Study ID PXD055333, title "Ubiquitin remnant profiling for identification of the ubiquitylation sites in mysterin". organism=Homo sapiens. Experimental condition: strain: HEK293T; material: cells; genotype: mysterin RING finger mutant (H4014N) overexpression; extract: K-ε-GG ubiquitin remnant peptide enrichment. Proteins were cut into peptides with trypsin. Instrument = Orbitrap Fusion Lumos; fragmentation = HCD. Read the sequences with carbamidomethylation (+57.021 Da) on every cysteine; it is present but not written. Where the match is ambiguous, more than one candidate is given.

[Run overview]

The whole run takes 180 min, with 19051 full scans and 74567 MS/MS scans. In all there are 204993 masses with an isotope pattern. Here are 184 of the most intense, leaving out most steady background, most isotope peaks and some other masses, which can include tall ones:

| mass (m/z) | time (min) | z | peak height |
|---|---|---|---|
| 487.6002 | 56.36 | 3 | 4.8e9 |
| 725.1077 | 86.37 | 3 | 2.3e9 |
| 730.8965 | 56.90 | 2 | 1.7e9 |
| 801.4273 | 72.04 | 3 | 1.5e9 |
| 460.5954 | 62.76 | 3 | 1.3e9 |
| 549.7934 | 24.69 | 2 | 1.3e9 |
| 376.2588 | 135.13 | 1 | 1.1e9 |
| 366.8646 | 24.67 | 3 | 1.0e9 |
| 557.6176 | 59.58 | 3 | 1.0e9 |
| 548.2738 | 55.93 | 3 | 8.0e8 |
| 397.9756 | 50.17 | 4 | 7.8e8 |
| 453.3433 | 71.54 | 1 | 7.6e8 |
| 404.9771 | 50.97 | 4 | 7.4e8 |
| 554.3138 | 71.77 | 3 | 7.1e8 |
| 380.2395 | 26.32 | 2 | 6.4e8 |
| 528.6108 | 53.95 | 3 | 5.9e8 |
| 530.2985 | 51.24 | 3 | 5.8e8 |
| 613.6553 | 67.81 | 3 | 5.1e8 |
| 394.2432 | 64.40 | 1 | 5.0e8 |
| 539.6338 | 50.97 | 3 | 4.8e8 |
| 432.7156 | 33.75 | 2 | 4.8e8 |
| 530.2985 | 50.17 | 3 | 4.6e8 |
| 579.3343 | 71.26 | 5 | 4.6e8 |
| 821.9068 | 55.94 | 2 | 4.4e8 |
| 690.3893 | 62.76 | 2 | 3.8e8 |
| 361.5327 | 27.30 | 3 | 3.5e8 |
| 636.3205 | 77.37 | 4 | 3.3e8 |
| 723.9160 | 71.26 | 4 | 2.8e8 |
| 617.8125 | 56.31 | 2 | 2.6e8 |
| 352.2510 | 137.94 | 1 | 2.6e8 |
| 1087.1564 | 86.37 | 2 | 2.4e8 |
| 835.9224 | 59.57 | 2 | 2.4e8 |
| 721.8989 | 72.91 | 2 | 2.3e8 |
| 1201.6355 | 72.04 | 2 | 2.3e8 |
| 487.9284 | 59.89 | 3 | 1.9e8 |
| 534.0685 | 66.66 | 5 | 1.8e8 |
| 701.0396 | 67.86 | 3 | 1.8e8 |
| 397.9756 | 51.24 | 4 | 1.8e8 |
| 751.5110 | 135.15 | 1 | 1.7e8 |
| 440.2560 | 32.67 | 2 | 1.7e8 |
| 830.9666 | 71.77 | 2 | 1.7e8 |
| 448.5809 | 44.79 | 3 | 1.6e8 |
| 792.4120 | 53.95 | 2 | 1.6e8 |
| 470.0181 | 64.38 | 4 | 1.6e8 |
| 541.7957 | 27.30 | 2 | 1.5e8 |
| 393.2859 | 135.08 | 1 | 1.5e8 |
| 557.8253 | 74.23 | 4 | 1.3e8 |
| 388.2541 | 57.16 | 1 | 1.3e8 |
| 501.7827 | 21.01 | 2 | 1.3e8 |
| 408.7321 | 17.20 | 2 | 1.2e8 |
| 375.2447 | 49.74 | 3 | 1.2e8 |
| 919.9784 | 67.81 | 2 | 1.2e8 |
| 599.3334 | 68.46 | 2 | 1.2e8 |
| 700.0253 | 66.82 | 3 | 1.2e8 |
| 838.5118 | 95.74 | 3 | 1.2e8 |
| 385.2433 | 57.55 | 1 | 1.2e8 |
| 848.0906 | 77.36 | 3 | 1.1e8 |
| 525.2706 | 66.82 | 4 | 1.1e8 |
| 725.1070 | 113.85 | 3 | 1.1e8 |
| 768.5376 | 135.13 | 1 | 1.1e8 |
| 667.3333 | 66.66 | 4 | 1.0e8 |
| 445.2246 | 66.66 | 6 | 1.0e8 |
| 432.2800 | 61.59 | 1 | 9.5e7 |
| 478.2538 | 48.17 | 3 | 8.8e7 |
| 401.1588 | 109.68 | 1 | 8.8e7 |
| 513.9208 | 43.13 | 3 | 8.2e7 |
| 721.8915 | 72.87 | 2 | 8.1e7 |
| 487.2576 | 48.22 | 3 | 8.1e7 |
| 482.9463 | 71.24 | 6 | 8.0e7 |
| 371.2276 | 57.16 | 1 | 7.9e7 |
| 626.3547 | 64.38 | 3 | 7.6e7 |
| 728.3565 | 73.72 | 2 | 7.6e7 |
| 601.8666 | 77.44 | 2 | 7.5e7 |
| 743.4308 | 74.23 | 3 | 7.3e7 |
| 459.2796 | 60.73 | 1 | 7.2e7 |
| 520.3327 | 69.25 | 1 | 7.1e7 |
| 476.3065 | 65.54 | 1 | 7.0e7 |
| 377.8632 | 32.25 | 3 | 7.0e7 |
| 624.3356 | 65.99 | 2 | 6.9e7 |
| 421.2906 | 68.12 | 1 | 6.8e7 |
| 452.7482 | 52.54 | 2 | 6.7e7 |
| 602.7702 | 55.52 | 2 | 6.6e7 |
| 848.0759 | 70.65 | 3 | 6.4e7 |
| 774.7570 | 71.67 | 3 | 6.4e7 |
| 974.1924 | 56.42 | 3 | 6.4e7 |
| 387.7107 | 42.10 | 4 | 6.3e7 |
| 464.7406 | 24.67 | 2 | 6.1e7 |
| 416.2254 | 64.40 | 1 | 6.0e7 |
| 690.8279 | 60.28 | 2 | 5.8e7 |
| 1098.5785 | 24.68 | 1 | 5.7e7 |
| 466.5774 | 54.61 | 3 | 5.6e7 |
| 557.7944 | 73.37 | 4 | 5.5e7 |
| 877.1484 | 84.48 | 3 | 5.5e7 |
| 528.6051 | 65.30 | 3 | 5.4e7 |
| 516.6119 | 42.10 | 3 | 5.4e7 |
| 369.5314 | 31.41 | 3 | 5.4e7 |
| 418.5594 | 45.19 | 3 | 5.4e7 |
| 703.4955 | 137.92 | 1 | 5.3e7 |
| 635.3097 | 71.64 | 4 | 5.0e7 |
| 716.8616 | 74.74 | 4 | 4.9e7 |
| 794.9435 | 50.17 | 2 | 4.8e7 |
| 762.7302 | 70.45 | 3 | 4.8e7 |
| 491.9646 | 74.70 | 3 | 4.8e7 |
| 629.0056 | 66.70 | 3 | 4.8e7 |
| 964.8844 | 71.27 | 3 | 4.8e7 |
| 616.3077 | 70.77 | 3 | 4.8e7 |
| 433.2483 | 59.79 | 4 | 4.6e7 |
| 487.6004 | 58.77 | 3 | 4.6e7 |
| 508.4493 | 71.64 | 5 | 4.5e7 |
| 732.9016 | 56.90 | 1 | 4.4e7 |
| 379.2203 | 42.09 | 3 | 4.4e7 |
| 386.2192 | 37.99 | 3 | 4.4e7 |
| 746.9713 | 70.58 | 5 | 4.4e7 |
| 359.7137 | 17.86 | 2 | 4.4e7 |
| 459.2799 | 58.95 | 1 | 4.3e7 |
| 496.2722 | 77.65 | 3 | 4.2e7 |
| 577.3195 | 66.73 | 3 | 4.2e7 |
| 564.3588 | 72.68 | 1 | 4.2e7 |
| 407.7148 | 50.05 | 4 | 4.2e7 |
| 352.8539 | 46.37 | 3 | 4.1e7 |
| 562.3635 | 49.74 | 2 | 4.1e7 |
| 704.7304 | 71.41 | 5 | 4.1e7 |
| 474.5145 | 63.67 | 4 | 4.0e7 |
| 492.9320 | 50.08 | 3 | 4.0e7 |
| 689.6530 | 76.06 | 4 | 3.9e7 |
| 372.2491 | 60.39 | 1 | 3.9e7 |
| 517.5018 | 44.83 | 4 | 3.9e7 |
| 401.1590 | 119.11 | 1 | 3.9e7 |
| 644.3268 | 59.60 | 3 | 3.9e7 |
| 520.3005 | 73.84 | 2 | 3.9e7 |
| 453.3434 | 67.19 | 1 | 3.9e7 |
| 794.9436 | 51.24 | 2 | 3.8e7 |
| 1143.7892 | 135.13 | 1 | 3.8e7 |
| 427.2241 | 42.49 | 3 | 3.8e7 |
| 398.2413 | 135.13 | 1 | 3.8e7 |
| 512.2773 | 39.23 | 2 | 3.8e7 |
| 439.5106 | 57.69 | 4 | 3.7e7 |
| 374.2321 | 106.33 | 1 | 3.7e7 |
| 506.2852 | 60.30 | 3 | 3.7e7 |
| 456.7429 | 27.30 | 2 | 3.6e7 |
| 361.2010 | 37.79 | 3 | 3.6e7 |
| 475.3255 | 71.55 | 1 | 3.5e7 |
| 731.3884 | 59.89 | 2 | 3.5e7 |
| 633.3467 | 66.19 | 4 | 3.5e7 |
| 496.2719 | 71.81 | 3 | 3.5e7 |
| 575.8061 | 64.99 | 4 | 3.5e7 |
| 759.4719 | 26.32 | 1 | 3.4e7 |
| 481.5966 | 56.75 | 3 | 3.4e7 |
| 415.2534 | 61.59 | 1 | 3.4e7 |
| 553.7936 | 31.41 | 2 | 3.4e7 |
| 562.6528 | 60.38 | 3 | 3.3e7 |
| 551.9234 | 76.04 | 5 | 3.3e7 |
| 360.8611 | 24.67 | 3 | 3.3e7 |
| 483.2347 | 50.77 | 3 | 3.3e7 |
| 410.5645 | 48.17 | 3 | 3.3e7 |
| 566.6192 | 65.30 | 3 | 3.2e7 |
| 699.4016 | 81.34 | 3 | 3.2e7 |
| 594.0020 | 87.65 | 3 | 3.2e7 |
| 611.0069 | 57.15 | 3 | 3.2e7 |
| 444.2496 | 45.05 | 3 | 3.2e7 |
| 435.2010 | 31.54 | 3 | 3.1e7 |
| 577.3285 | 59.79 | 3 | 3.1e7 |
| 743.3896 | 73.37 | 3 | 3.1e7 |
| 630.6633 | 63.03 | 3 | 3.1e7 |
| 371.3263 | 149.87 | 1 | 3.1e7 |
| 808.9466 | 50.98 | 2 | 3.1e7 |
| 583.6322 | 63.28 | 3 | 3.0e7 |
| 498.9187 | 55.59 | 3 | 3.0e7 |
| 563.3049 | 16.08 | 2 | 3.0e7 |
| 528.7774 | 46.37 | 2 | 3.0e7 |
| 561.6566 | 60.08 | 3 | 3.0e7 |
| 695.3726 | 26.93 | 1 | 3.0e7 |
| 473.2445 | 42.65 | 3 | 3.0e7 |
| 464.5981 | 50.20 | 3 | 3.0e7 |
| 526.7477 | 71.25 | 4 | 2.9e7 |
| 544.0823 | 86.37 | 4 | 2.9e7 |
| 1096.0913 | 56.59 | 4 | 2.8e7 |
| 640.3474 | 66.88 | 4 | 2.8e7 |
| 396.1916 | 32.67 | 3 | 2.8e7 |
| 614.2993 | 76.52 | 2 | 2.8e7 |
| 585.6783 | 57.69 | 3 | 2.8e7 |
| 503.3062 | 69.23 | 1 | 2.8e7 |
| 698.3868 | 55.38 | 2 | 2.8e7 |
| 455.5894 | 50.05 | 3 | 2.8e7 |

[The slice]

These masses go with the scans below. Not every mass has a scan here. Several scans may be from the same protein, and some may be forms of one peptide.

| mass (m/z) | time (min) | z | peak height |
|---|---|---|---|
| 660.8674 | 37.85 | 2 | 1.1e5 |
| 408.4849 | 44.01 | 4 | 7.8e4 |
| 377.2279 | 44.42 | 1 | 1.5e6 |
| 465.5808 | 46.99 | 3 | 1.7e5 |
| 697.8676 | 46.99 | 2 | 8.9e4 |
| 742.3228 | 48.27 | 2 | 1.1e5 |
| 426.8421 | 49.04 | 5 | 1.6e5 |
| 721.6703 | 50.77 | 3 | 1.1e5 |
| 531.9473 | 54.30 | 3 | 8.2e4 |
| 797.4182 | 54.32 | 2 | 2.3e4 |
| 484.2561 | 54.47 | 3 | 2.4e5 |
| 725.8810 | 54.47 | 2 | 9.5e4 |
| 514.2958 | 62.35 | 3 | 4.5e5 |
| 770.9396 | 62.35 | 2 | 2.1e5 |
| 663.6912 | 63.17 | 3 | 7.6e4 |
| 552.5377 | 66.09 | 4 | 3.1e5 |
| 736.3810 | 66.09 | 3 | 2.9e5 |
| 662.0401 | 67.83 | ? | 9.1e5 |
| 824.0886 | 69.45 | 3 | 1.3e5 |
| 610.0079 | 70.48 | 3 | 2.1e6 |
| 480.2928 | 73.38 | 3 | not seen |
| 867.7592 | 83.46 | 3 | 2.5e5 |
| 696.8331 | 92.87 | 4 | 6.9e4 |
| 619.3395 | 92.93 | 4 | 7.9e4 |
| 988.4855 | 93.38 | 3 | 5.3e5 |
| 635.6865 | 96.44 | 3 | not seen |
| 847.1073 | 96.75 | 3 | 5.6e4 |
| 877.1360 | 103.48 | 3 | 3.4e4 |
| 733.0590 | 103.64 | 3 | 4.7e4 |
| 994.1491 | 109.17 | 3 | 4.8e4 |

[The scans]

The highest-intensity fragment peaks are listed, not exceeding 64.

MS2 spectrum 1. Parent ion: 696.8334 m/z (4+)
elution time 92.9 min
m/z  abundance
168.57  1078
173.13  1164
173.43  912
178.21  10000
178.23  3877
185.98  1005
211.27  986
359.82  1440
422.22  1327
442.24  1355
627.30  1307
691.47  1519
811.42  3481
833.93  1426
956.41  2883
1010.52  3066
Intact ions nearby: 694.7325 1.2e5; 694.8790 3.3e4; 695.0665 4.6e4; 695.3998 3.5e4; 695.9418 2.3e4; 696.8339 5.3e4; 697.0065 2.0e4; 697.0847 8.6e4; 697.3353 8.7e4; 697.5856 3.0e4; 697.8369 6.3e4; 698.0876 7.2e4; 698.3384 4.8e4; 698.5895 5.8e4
Proposed peptide: VDFHDVQDYADNIK[+114.0429]AQLFETSSK
How sure: 60%
Lower-ranked matches: none
Explained peaks: y4 at 422.22 | int(K[+114.0429]AQ) at 442.24 | y7 at 811.42 | b8 at 956.41 | y9 at 1010.52

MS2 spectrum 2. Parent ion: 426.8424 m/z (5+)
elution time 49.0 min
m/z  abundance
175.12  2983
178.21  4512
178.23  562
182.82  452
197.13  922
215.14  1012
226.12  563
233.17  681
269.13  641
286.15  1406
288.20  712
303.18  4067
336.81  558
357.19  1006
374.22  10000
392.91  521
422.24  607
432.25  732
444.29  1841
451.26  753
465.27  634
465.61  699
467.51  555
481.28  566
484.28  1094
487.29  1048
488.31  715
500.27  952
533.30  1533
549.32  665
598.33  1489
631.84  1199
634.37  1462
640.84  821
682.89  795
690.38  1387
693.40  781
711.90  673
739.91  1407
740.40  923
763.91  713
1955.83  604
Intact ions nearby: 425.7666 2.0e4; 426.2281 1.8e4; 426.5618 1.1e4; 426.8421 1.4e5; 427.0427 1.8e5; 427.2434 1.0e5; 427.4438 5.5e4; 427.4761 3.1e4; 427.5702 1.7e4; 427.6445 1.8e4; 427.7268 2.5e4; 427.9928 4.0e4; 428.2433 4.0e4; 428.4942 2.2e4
Proposed peptide: ELEKK[+114.0429]FSGKHVVFIAQR
How sure: 45%
Lower-ranked matches: ELEK[+114.0429]KFSGKHVVFIAQR (confidence 25%); ELEKKFSGK[+114.0429]HVVFIAQR (confidence 20%)
Explained peaks, assuming the first: y1 at 175.12 | a2 at 215.14 | y2-NH3 at 286.15 | y2 at 303.18 | y3-NH3 at 357.19 | y3 at 374.22 | y4 at 487.29 | b4 at 500.27 | y9²⁺ at 549.32 | y5 at 634.37 | b10-H2O²⁺ at 640.84 | b11-H2O²⁺ at 690.38 | b12-H2O²⁺ at 739.91 | b12-NH3²⁺ at 740.40

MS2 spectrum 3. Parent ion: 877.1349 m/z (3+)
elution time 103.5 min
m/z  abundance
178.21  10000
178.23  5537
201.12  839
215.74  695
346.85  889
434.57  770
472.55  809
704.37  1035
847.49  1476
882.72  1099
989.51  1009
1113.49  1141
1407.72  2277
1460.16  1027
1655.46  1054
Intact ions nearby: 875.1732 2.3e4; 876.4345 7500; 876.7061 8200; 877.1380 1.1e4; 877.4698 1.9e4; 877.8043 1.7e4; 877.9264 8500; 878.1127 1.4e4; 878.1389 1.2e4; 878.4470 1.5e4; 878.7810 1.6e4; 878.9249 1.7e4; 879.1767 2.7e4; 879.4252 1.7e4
Proposed peptide: SLYK[+114.0429]GLLSVFPADYNPLLFTEK
How sure: 60%
Lower-ranked matches: none
Explained peaks: b2 at 201.12 | y12²⁺ at 704.37 | y7 at 847.49 | y12 at 1407.72

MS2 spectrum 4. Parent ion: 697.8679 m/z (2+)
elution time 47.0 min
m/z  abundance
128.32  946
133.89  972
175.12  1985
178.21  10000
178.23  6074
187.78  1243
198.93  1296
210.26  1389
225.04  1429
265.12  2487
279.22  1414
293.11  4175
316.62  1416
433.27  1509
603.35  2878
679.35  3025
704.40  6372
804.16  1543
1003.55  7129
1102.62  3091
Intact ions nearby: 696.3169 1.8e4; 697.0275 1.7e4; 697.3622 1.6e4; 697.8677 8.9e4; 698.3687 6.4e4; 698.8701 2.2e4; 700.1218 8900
Proposed peptide: EYVGK[+114.0429]TSLVER
How sure: 99%
Lower-ranked matches: none
Explained peaks: y1 at 175.12 | a2 at 265.12 | b2 at 293.11 | y5 at 603.35 | y6 at 704.40 | y8 at 1003.55 | y9 at 1102.62

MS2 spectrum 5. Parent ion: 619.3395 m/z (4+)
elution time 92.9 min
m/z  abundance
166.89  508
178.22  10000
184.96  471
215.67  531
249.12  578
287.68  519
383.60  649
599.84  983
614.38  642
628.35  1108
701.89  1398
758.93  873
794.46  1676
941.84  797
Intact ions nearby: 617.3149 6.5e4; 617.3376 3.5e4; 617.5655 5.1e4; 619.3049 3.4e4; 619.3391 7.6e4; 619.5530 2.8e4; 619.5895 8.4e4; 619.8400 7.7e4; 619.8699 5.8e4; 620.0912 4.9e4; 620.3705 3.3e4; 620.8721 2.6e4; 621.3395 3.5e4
Proposed peptide: QAAGK[+114.0429]IFEIFGPVAHPFYVLR
How sure: 60%
Lower-ranked matches: none
Explained peaks: y10²⁺ at 599.84 | y11²⁺ at 628.35 | y12²⁺ at 701.89 | y6 at 794.46

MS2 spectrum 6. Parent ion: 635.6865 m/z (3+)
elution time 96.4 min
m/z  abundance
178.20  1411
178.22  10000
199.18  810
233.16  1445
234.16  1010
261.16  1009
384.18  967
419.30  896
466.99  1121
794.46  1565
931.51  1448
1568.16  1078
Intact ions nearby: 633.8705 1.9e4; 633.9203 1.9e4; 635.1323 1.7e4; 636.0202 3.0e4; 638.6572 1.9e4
Proposed peptide: IFEIFGPVAHPFYVLR
How sure: 60%
Lower-ranked matches: none
Explained peaks: a2 at 233.16 | b2 at 261.16 | y6 at 794.46 | y7 at 931.51

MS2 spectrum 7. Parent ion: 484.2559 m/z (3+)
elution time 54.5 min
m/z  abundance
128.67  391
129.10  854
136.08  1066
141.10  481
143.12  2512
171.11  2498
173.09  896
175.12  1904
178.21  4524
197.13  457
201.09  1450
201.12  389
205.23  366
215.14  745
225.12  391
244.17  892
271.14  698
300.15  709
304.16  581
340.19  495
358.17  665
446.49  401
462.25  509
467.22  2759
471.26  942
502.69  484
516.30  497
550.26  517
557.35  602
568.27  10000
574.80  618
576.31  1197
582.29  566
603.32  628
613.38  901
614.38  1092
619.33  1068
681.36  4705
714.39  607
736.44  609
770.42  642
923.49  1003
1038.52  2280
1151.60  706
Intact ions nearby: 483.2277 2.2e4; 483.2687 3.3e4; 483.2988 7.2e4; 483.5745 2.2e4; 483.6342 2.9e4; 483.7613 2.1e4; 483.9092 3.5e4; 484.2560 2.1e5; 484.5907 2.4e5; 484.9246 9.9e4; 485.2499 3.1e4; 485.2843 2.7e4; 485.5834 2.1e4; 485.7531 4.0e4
Proposed peptide: VAELDK[+114.0429]ITYER
How sure: 99%
Lower-ranked matches: none
Explained peaks: imm Y at 136.08 | a2 at 143.12 | b2 at 171.11 | int(AE-CO) at 173.09 | y1 at 175.12 | int(IT-H2O) at 197.13 | int(AE) at 201.09 | int(IT) at 215.14 | b3 at 300.15 | y2 at 304.16 | int(DK[+114.0429]) at 358.17 | y6²⁺ at 462.25 | y3 at 467.22 | y4-H2O at 550.26 | y4 at 568.27 | y8²⁺ at 576.31 | y5 at 681.36 | y6 at 923.49 | y7 at 1038.52 | y8 at 1151.60

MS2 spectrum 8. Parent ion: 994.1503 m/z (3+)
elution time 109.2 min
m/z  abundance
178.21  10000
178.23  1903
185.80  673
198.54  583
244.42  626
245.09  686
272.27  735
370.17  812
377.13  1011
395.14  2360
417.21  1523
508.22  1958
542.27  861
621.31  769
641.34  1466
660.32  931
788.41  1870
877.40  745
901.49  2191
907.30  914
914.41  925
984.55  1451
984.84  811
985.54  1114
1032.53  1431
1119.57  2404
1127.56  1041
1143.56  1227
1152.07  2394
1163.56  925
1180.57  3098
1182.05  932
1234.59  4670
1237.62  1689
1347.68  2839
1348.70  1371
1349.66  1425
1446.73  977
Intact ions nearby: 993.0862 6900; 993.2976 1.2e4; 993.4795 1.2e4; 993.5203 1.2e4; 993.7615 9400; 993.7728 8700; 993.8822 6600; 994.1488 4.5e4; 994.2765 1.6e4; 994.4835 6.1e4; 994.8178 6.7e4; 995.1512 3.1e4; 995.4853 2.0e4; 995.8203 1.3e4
Proposed peptide: FSCIIGPN[+0.9840]GSGK[+114.0429]SNVIDSMLFVFGYR
How sure: 75%
Lower-ranked matches: FSCIIGPNGSGK[+114.0429]SN[+0.9840]VIDSMLFVFGYR (confidence 10%)
Explained peaks, assuming the first: b3-H2O at 377.13 | b3 at 395.14 | b4 at 508.22 | y4 at 542.27 | b5 at 621.31 | y5 at 641.34 | b6-H2O at 660.32 | y6 at 788.41 | y7 at 901.49 | y8 at 1032.53 | y9 at 1119.57 | y20-NH3²⁺ at 1143.56 | y20²⁺ at 1152.07 | y21²⁺ at 1180.57 | y10 at 1234.59 | y11 at 1347.68 | y12 at 1446.73

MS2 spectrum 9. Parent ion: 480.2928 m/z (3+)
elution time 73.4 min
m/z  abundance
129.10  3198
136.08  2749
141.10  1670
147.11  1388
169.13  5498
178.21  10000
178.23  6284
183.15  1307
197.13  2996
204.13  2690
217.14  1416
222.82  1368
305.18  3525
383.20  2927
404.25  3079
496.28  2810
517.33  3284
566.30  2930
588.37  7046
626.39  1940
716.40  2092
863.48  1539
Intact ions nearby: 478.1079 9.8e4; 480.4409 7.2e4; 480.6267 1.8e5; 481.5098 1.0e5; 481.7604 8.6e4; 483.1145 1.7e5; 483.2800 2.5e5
Proposed peptide: IPVADIK[+114.0429]AIVTGK
How sure: 99%
Lower-ranked matches: none
Explained peaks: y1-H2O at 129.10 | y1 at 147.11 | a2 at 183.15 | y2 at 204.13 | y3 at 305.18 | y4 at 404.25 | b5 at 496.28 | y5 at 517.33 | y6 at 588.37

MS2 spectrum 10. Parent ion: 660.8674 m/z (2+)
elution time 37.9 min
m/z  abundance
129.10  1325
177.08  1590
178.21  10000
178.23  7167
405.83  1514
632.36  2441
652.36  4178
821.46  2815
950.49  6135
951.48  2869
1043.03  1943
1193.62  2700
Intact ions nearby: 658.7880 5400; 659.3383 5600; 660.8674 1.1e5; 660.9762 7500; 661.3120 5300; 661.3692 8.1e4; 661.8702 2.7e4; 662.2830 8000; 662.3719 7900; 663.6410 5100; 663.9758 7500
Proposed peptide: KK[+114.0429]EELYLQR
How sure: 60%
Lower-ranked matches: K[+114.0429]KEELYLQR (confidence 30%)
Explained peaks, assuming the first: precursor-NH3²⁺ at 652.36 | y6 at 821.46 | y7 at 950.49

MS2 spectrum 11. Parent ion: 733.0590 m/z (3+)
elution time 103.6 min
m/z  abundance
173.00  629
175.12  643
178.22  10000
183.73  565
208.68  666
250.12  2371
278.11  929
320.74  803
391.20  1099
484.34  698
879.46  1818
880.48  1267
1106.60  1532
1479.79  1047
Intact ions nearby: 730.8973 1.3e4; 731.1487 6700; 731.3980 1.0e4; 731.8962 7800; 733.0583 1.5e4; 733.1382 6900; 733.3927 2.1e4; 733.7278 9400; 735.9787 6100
Proposed peptide: NYLNTLSTALNILEK[+114.0429]YGR
How sure: 90%
Lower-ranked matches: none
Explained peaks: y1 at 175.12 | a2 at 250.12 | b2 at 278.11 | b3 at 391.20 | y6 at 879.46 | y8 at 1106.60

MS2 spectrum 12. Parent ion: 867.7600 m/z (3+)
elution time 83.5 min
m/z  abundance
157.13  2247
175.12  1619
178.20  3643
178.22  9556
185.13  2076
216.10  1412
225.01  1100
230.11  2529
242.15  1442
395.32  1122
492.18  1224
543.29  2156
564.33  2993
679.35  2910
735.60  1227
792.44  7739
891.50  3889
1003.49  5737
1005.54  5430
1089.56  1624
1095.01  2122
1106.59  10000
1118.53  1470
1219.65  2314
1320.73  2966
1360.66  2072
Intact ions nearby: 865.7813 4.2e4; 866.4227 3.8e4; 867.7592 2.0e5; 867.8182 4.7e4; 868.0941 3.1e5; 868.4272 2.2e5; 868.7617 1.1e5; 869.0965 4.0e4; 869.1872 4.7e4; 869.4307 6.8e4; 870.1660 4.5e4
Proposed peptide: ALTQACGYSEAETLTNVLDFK[+114.0429]R
How sure: 90%
Lower-ranked matches: none
Explained peaks: a2 at 157.13 | y1 at 175.12 | b2 at 185.13 | int(TN) at 216.10 | int(TQ) at 230.11 | y3 at 564.33 | y4 at 679.35 | y5 at 792.44 | y6 at 891.50 | y7 at 1005.54 | y8-NH3 at 1089.56 | y8 at 1106.59 | y10 at 1320.73

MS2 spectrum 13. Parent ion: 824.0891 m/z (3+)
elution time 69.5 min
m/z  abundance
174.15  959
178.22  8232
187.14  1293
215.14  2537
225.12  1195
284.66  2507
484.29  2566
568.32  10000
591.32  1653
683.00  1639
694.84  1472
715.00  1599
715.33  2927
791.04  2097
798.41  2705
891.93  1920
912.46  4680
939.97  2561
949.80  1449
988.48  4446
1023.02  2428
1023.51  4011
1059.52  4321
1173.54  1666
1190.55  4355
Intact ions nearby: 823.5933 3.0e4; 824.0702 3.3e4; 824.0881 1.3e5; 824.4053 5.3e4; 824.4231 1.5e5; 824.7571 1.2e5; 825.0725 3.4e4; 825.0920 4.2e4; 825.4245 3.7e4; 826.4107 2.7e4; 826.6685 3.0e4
Proposed peptide: LQK[+114.0429]LLQDNNVMFNTEPPAGAR
How sure: 90%
Lower-ranked matches: none
Explained peaks: b2-NH3 at 225.12 | y6²⁺ at 284.66 | b3 at 484.29 | y6 at 568.32 | b9²⁺ at 591.32 | y8 at 798.41 | y9 at 912.46 | y10 at 1059.52 | y11-NH3 at 1173.54 | y11 at 1190.55

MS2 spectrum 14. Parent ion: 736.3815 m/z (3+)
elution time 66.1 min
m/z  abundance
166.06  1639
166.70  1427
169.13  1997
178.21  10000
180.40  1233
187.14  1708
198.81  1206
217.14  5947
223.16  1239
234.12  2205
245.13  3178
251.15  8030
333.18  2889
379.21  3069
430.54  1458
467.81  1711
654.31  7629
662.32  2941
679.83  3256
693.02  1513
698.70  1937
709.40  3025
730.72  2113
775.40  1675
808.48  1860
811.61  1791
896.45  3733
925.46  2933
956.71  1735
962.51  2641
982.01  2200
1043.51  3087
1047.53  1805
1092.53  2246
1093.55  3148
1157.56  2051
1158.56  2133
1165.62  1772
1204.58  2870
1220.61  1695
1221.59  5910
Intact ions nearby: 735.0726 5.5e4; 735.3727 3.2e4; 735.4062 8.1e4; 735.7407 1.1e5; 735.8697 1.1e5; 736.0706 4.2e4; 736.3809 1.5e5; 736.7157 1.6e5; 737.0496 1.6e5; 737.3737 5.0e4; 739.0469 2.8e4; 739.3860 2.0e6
Proposed peptide: LMITHIVNQNFK[+114.0429]SYAGEK
How sure: 99%
Lower-ranked matches: none
Explained peaks: a2 at 217.14 | b2 at 245.13 | y3 at 333.18 | y6 at 654.31 | b6 at 709.40 | precursor-NH3³⁺ at 730.72 | b7 at 808.48 | y7 at 896.45 | y15²⁺ at 925.46 | y16²⁺ at 982.01 | y8 at 1043.51 | y17²⁺ at 1047.53 | y9 at 1157.56 | y9+i at 1158.56

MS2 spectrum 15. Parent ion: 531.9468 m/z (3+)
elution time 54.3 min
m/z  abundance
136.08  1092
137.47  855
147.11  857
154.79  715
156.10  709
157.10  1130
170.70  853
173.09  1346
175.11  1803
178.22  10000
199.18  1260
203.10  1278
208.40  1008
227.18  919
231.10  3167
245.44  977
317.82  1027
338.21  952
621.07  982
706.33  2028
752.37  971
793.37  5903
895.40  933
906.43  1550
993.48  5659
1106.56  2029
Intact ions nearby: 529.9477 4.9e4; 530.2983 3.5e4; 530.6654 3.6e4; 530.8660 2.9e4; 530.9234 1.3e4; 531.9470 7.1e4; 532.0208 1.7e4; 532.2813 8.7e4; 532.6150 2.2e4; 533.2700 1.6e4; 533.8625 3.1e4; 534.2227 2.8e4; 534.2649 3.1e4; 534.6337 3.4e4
Proposed peptide: TTTALISLSCEK[+114.0429]R
How sure: 99%
Lower-ranked matches: none
Explained peaks: int(TA) at 173.09 | a2 at 175.11 | int(LI-CO) at 199.18 | b2 at 203.10 | int(LI) at 227.18 | y4 at 706.33 | y5 at 793.37 | y6 at 906.43 | y7 at 993.48 | y8 at 1106.56

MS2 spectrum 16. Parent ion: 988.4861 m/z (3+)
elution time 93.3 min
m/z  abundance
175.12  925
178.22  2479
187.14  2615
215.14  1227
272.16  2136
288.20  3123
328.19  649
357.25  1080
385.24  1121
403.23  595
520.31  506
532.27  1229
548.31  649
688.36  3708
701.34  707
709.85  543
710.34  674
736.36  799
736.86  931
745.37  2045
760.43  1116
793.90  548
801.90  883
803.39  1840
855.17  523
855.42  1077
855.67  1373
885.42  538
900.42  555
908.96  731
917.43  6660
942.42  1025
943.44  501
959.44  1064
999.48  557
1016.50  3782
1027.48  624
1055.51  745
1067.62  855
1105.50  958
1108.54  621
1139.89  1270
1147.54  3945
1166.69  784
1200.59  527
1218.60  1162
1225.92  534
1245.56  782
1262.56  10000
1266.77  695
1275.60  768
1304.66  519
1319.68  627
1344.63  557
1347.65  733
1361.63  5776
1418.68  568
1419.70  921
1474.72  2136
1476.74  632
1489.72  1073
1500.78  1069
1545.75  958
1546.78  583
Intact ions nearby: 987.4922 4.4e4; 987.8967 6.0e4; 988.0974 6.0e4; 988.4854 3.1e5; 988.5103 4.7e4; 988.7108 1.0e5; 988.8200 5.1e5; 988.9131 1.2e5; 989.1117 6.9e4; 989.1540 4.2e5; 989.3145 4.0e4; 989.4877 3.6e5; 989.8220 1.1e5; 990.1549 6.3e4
Proposed peptide: TLGLYGK[+114.0429]DQQEAALVDMVNDGVEDLR
How sure: 99%
Lower-ranked matches: none
Explained peaks: y1 at 175.12 | a2 at 187.14 | b2 at 215.14 | b3 at 272.16 | y2 at 288.20 | int(LVD) at 328.19 | a4 at 357.25 | b4 at 385.24 | y3 at 403.23 | a5 at 520.31 | y4 at 532.27 | b5 at 548.31 | y6 at 688.36 | b12-NH3²⁺ at 701.34 | b12²⁺ at 709.85 | b12²⁺+i at 710.34 | b13-H2O²⁺ at 736.36 | b13-NH3²⁺ at 736.86 | b13²⁺ at 745.37 | b14²⁺ at 801.90 | y7 at 803.39 | b16²⁺ at 908.96 | y8 at 917.43 | y9-NH3 at 999.48 | y9 at 1016.50 | y10 at 1147.54 | b10-H2O at 1200.59 | b10 at 1218.60 | y11 at 1262.56 | b11 at 1347.65 | y12 at 1361.63 | b12 at 1418.68 | y13 at 1474.72 | b13 at 1489.72 | y14 at 1545.75

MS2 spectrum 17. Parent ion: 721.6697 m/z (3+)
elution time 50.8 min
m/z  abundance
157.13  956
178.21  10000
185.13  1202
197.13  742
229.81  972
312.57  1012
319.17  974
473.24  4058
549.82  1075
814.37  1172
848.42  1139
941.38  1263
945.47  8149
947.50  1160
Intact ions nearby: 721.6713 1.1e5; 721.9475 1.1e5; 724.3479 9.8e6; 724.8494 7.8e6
Proposed peptide: IAFDAESDPSNAPGSGTEK[+114.0429]R
How sure: 60%
Lower-ranked matches: none
Explained peaks: a2 at 157.13 | b2 at 185.13 | y8²⁺ at 473.24 | y15-H2O²⁺ at 814.37 | y7 at 848.42 | y8 at 945.47

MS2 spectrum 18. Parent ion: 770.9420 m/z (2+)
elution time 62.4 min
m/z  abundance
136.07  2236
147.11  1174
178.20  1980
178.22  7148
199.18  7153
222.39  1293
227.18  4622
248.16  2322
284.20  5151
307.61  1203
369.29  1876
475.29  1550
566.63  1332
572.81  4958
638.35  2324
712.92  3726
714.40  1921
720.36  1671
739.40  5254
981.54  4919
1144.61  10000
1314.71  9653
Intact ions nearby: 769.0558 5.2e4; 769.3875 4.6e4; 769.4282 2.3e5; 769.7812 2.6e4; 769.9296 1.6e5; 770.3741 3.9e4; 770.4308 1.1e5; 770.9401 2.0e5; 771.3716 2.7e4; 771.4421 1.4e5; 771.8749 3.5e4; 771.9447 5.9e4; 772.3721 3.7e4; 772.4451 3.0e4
Proposed peptide: LIGIYK[+114.0429]TYNITK
How sure: 99%
Lower-ranked matches: none
Explained peaks: imm Y at 136.07 | y1 at 147.11 | a2 at 199.18 | b2 at 227.18 | y2 at 248.16 | b3 at 284.20 | y4 at 475.29 | y8²⁺ at 572.81 | y5 at 638.35 | y11²⁺ at 714.40 | y6 at 739.40 | y7 at 981.54 | y8 at 1144.61 | y10 at 1314.71

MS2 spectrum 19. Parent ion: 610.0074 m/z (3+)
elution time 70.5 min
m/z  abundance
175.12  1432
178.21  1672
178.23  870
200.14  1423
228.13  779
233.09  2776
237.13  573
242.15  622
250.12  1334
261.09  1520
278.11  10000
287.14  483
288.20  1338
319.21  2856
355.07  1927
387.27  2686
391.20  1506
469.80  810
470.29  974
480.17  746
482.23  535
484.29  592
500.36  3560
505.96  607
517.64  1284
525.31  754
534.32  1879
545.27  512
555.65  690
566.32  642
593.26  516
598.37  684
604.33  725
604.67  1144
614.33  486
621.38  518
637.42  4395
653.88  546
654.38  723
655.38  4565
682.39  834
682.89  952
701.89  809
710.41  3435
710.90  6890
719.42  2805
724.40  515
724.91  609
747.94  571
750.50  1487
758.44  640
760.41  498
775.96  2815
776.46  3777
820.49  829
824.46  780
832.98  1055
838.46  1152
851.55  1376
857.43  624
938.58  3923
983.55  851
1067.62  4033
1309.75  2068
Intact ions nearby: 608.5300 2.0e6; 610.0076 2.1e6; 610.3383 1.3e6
Proposed peptide: IADLQGK[+114.0429]TSYHLVLR
How sure: 90%
Lower-ranked matches: none
Explained peaks: y1 at 175.12 | y2 at 288.20 | y5²⁺ at 319.21 | y3 at 387.27 | y4 at 500.36 | precursor-NH3³⁺ at 604.33 | precursor-NH3³⁺+i at 604.67 | y5 at 637.42

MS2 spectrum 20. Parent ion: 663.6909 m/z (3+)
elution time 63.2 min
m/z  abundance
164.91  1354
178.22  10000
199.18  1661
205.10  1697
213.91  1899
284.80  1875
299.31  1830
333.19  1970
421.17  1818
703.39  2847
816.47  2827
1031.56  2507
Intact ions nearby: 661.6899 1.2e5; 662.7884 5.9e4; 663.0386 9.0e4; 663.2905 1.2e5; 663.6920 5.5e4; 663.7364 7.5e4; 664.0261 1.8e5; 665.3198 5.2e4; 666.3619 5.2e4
Proposed peptide: SNSLKPLSMSQLK[+114.0429]QWK
How sure: 90%
Lower-ranked matches: none
Explained peaks: y2 at 333.19 | y4 at 703.39 | y5 at 816.47 | y7 at 1031.56

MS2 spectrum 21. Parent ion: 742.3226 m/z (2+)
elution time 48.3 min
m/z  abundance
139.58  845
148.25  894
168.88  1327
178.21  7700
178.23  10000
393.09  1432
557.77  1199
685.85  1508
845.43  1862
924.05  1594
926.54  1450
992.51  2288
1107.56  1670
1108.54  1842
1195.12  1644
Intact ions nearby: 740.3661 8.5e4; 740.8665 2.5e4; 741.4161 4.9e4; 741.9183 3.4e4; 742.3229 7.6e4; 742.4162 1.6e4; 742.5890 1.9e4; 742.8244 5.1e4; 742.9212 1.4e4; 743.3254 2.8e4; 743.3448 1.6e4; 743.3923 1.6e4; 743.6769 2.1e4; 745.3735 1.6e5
Proposed peptide: SCEDFQNWK[+114.0429]R
How sure: 60%
Lower-ranked matches: none
Explained peaks: y5 at 845.43 | y6 at 992.51

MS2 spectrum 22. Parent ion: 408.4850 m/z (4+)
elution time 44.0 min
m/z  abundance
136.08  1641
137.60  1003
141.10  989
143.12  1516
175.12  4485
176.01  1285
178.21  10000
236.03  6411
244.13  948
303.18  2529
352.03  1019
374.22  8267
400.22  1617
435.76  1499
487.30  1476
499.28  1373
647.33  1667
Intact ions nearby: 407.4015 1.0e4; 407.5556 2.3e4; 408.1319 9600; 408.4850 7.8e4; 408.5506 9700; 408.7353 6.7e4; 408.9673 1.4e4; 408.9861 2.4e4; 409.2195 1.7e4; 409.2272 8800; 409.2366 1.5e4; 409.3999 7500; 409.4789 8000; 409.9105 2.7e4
Proposed peptide: K[+114.0429]FSGKHVVFIAQR
How sure: 60%
Lower-ranked matches: KFSGK[+114.0429]HVVFIAQR (confidence 40%)
Explained peaks, assuming the first: y1 at 175.12 | y2 at 303.18 | y3 at 374.22 | b6²⁺ at 400.22 | y4 at 487.30 | b8²⁺ at 499.28

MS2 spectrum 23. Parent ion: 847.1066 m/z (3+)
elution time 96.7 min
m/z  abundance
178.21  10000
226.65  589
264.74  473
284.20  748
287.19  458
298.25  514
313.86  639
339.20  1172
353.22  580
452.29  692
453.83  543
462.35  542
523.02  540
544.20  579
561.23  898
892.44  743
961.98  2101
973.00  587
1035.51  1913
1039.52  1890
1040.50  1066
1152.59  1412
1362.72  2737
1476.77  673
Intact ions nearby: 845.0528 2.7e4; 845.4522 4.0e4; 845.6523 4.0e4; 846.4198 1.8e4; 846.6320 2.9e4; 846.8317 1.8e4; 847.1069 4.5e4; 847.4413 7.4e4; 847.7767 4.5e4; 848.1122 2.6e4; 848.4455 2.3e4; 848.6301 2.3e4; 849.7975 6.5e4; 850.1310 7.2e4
Proposed peptide: GLLSVFPADYNPLLFTEK[+114.0429]ESGK
How sure: 90%
Lower-ranked matches: none
Explained peaks: b3 at 284.20 | b4-H2O at 353.22 | b5-H2O at 452.29 | int(PADYN) at 561.23 | y7 at 892.44 | y16²⁺ at 961.98 | y17²⁺ at 1035.51 | y8 at 1039.52 | y9 at 1152.59 | y11 at 1362.72 | y12 at 1476.77

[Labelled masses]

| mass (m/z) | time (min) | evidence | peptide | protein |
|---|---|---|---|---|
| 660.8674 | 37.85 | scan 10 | KK[+114.0429]EELYLQR (site uncertain) | SMC4 |
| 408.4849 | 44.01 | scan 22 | K[+114.0429]FSGKHVVFIAQR (site uncertain) | RPS7 |
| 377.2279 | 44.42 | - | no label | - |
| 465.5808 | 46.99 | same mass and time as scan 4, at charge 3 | EYVGK[+114.0429]TSLVER | RAB24 |
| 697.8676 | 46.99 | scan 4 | EYVGK[+114.0429]TSLVER | RAB24 |
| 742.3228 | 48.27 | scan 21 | SCEDFQNWK[+114.0429]R (uncertain) | RNF31, if the peptide is right |
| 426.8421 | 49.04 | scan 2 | ELEKK[+114.0429]FSGKHVVFIAQR (site uncertain) | RPS7 |
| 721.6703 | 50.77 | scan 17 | IAFDAESDPSNAPGSGTEK[+114.0429]R (uncertain) | ELMO2, if the peptide is right |
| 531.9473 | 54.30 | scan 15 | TTTALISLSCEK[+114.0429]R | RAD54B |
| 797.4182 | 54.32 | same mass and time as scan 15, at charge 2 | TTTALISLSCEK[+114.0429]R | RAD54B |
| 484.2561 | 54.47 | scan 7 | VAELDK[+114.0429]ITYER | SMC4 |
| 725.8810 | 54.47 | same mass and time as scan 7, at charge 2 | VAELDK[+114.0429]ITYER | SMC4 |
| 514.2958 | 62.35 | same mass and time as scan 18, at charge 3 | LIGIYK[+114.0429]TYNITK | SMC4 |
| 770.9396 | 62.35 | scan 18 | LIGIYK[+114.0429]TYNITK | SMC4 |
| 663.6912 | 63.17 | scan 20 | SNSLKPLSMSQLK[+114.0429]QWK | RAD54B |
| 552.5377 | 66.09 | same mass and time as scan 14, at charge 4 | LMITHIVNQNFK[+114.0429]SYAGEK | SMC4 |
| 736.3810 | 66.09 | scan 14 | LMITHIVNQNFK[+114.0429]SYAGEK | SMC4 |
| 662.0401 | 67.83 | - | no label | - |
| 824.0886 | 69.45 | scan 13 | LQK[+114.0429]LLQDNNVMFNTEPPAGAR | RNF31 |
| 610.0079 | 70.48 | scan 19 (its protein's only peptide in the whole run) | IADLQGK[+114.0429]TSYHLVLR | LIFR (rests on one peptide) |
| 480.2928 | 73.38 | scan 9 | IPVADIK[+114.0429]AIVTGK | ELMO2 |
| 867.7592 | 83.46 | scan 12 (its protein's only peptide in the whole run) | ALTQACGYSEAETLTNVLDFK[+114.0429]R | DIP2A (rests on one peptide) |
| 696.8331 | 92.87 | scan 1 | VDFHDVQDYADNIK[+114.0429]AQLFETSSK (uncertain) | RAB24, if the peptide is right |
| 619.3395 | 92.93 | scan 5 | QAAGK[+114.0429]IFEIFGPVAHPFYVLR (uncertain) | NAF1, if the peptide is right |
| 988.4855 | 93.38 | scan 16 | TLGLYGK[+114.0429]DQQEAALVDMVNDGVEDLR | GSTP1 |
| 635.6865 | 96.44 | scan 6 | IFEIFGPVAHPFYVLR (uncertain) | NAF1, if the peptide is right |
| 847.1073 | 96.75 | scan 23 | GLLSVFPADYNPLLFTEK[+114.0429]ESGK | RAD54B |
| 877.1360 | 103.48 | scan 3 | SLYK[+114.0429]GLLSVFPADYNPLLFTEK (uncertain) | RAD54B, if the peptide is right |
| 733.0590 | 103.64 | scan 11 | NYLNTLSTALNILEK[+114.0429]YGR | RNF31 |
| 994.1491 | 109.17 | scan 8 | FSCIIGPN[+0.9840]GSGK[+114.0429]SNVIDSMLFVFGYR (uncertain) | SMC4 |

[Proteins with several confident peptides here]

- Scans 2 and 22: 2 peptides of Small ribosomal subunit protein eS7 (RPS7, P62081). These scans cover residues 82-98 of its 194 residues.
- Scans 7, 8, 10, 14 and 18: 5 peptides of Structural maintenance of chromosomes protein 4 (SMC4, Q9NTJ3). These scans cover residues 82-99, 108-133, 1098-1117 and 1262-1273 of its 1288 residues.
- Scans 11 and 13: 2 peptides of E3 ubiquitin-protein ligase RNF31 (RNF31, Q96EP0). These scans cover residues 67-84 and 942-962 of its 1072 residues. Scan 21 may belong here too.
- Scans 15, 20 and 23: 3 peptides of DNA repair and recombination protein RAD54B (RAD54B, Q9Y620). These scans cover residues 443-455, 622-643 and 860-875 of its 910 residues. Scan 3 may belong here too.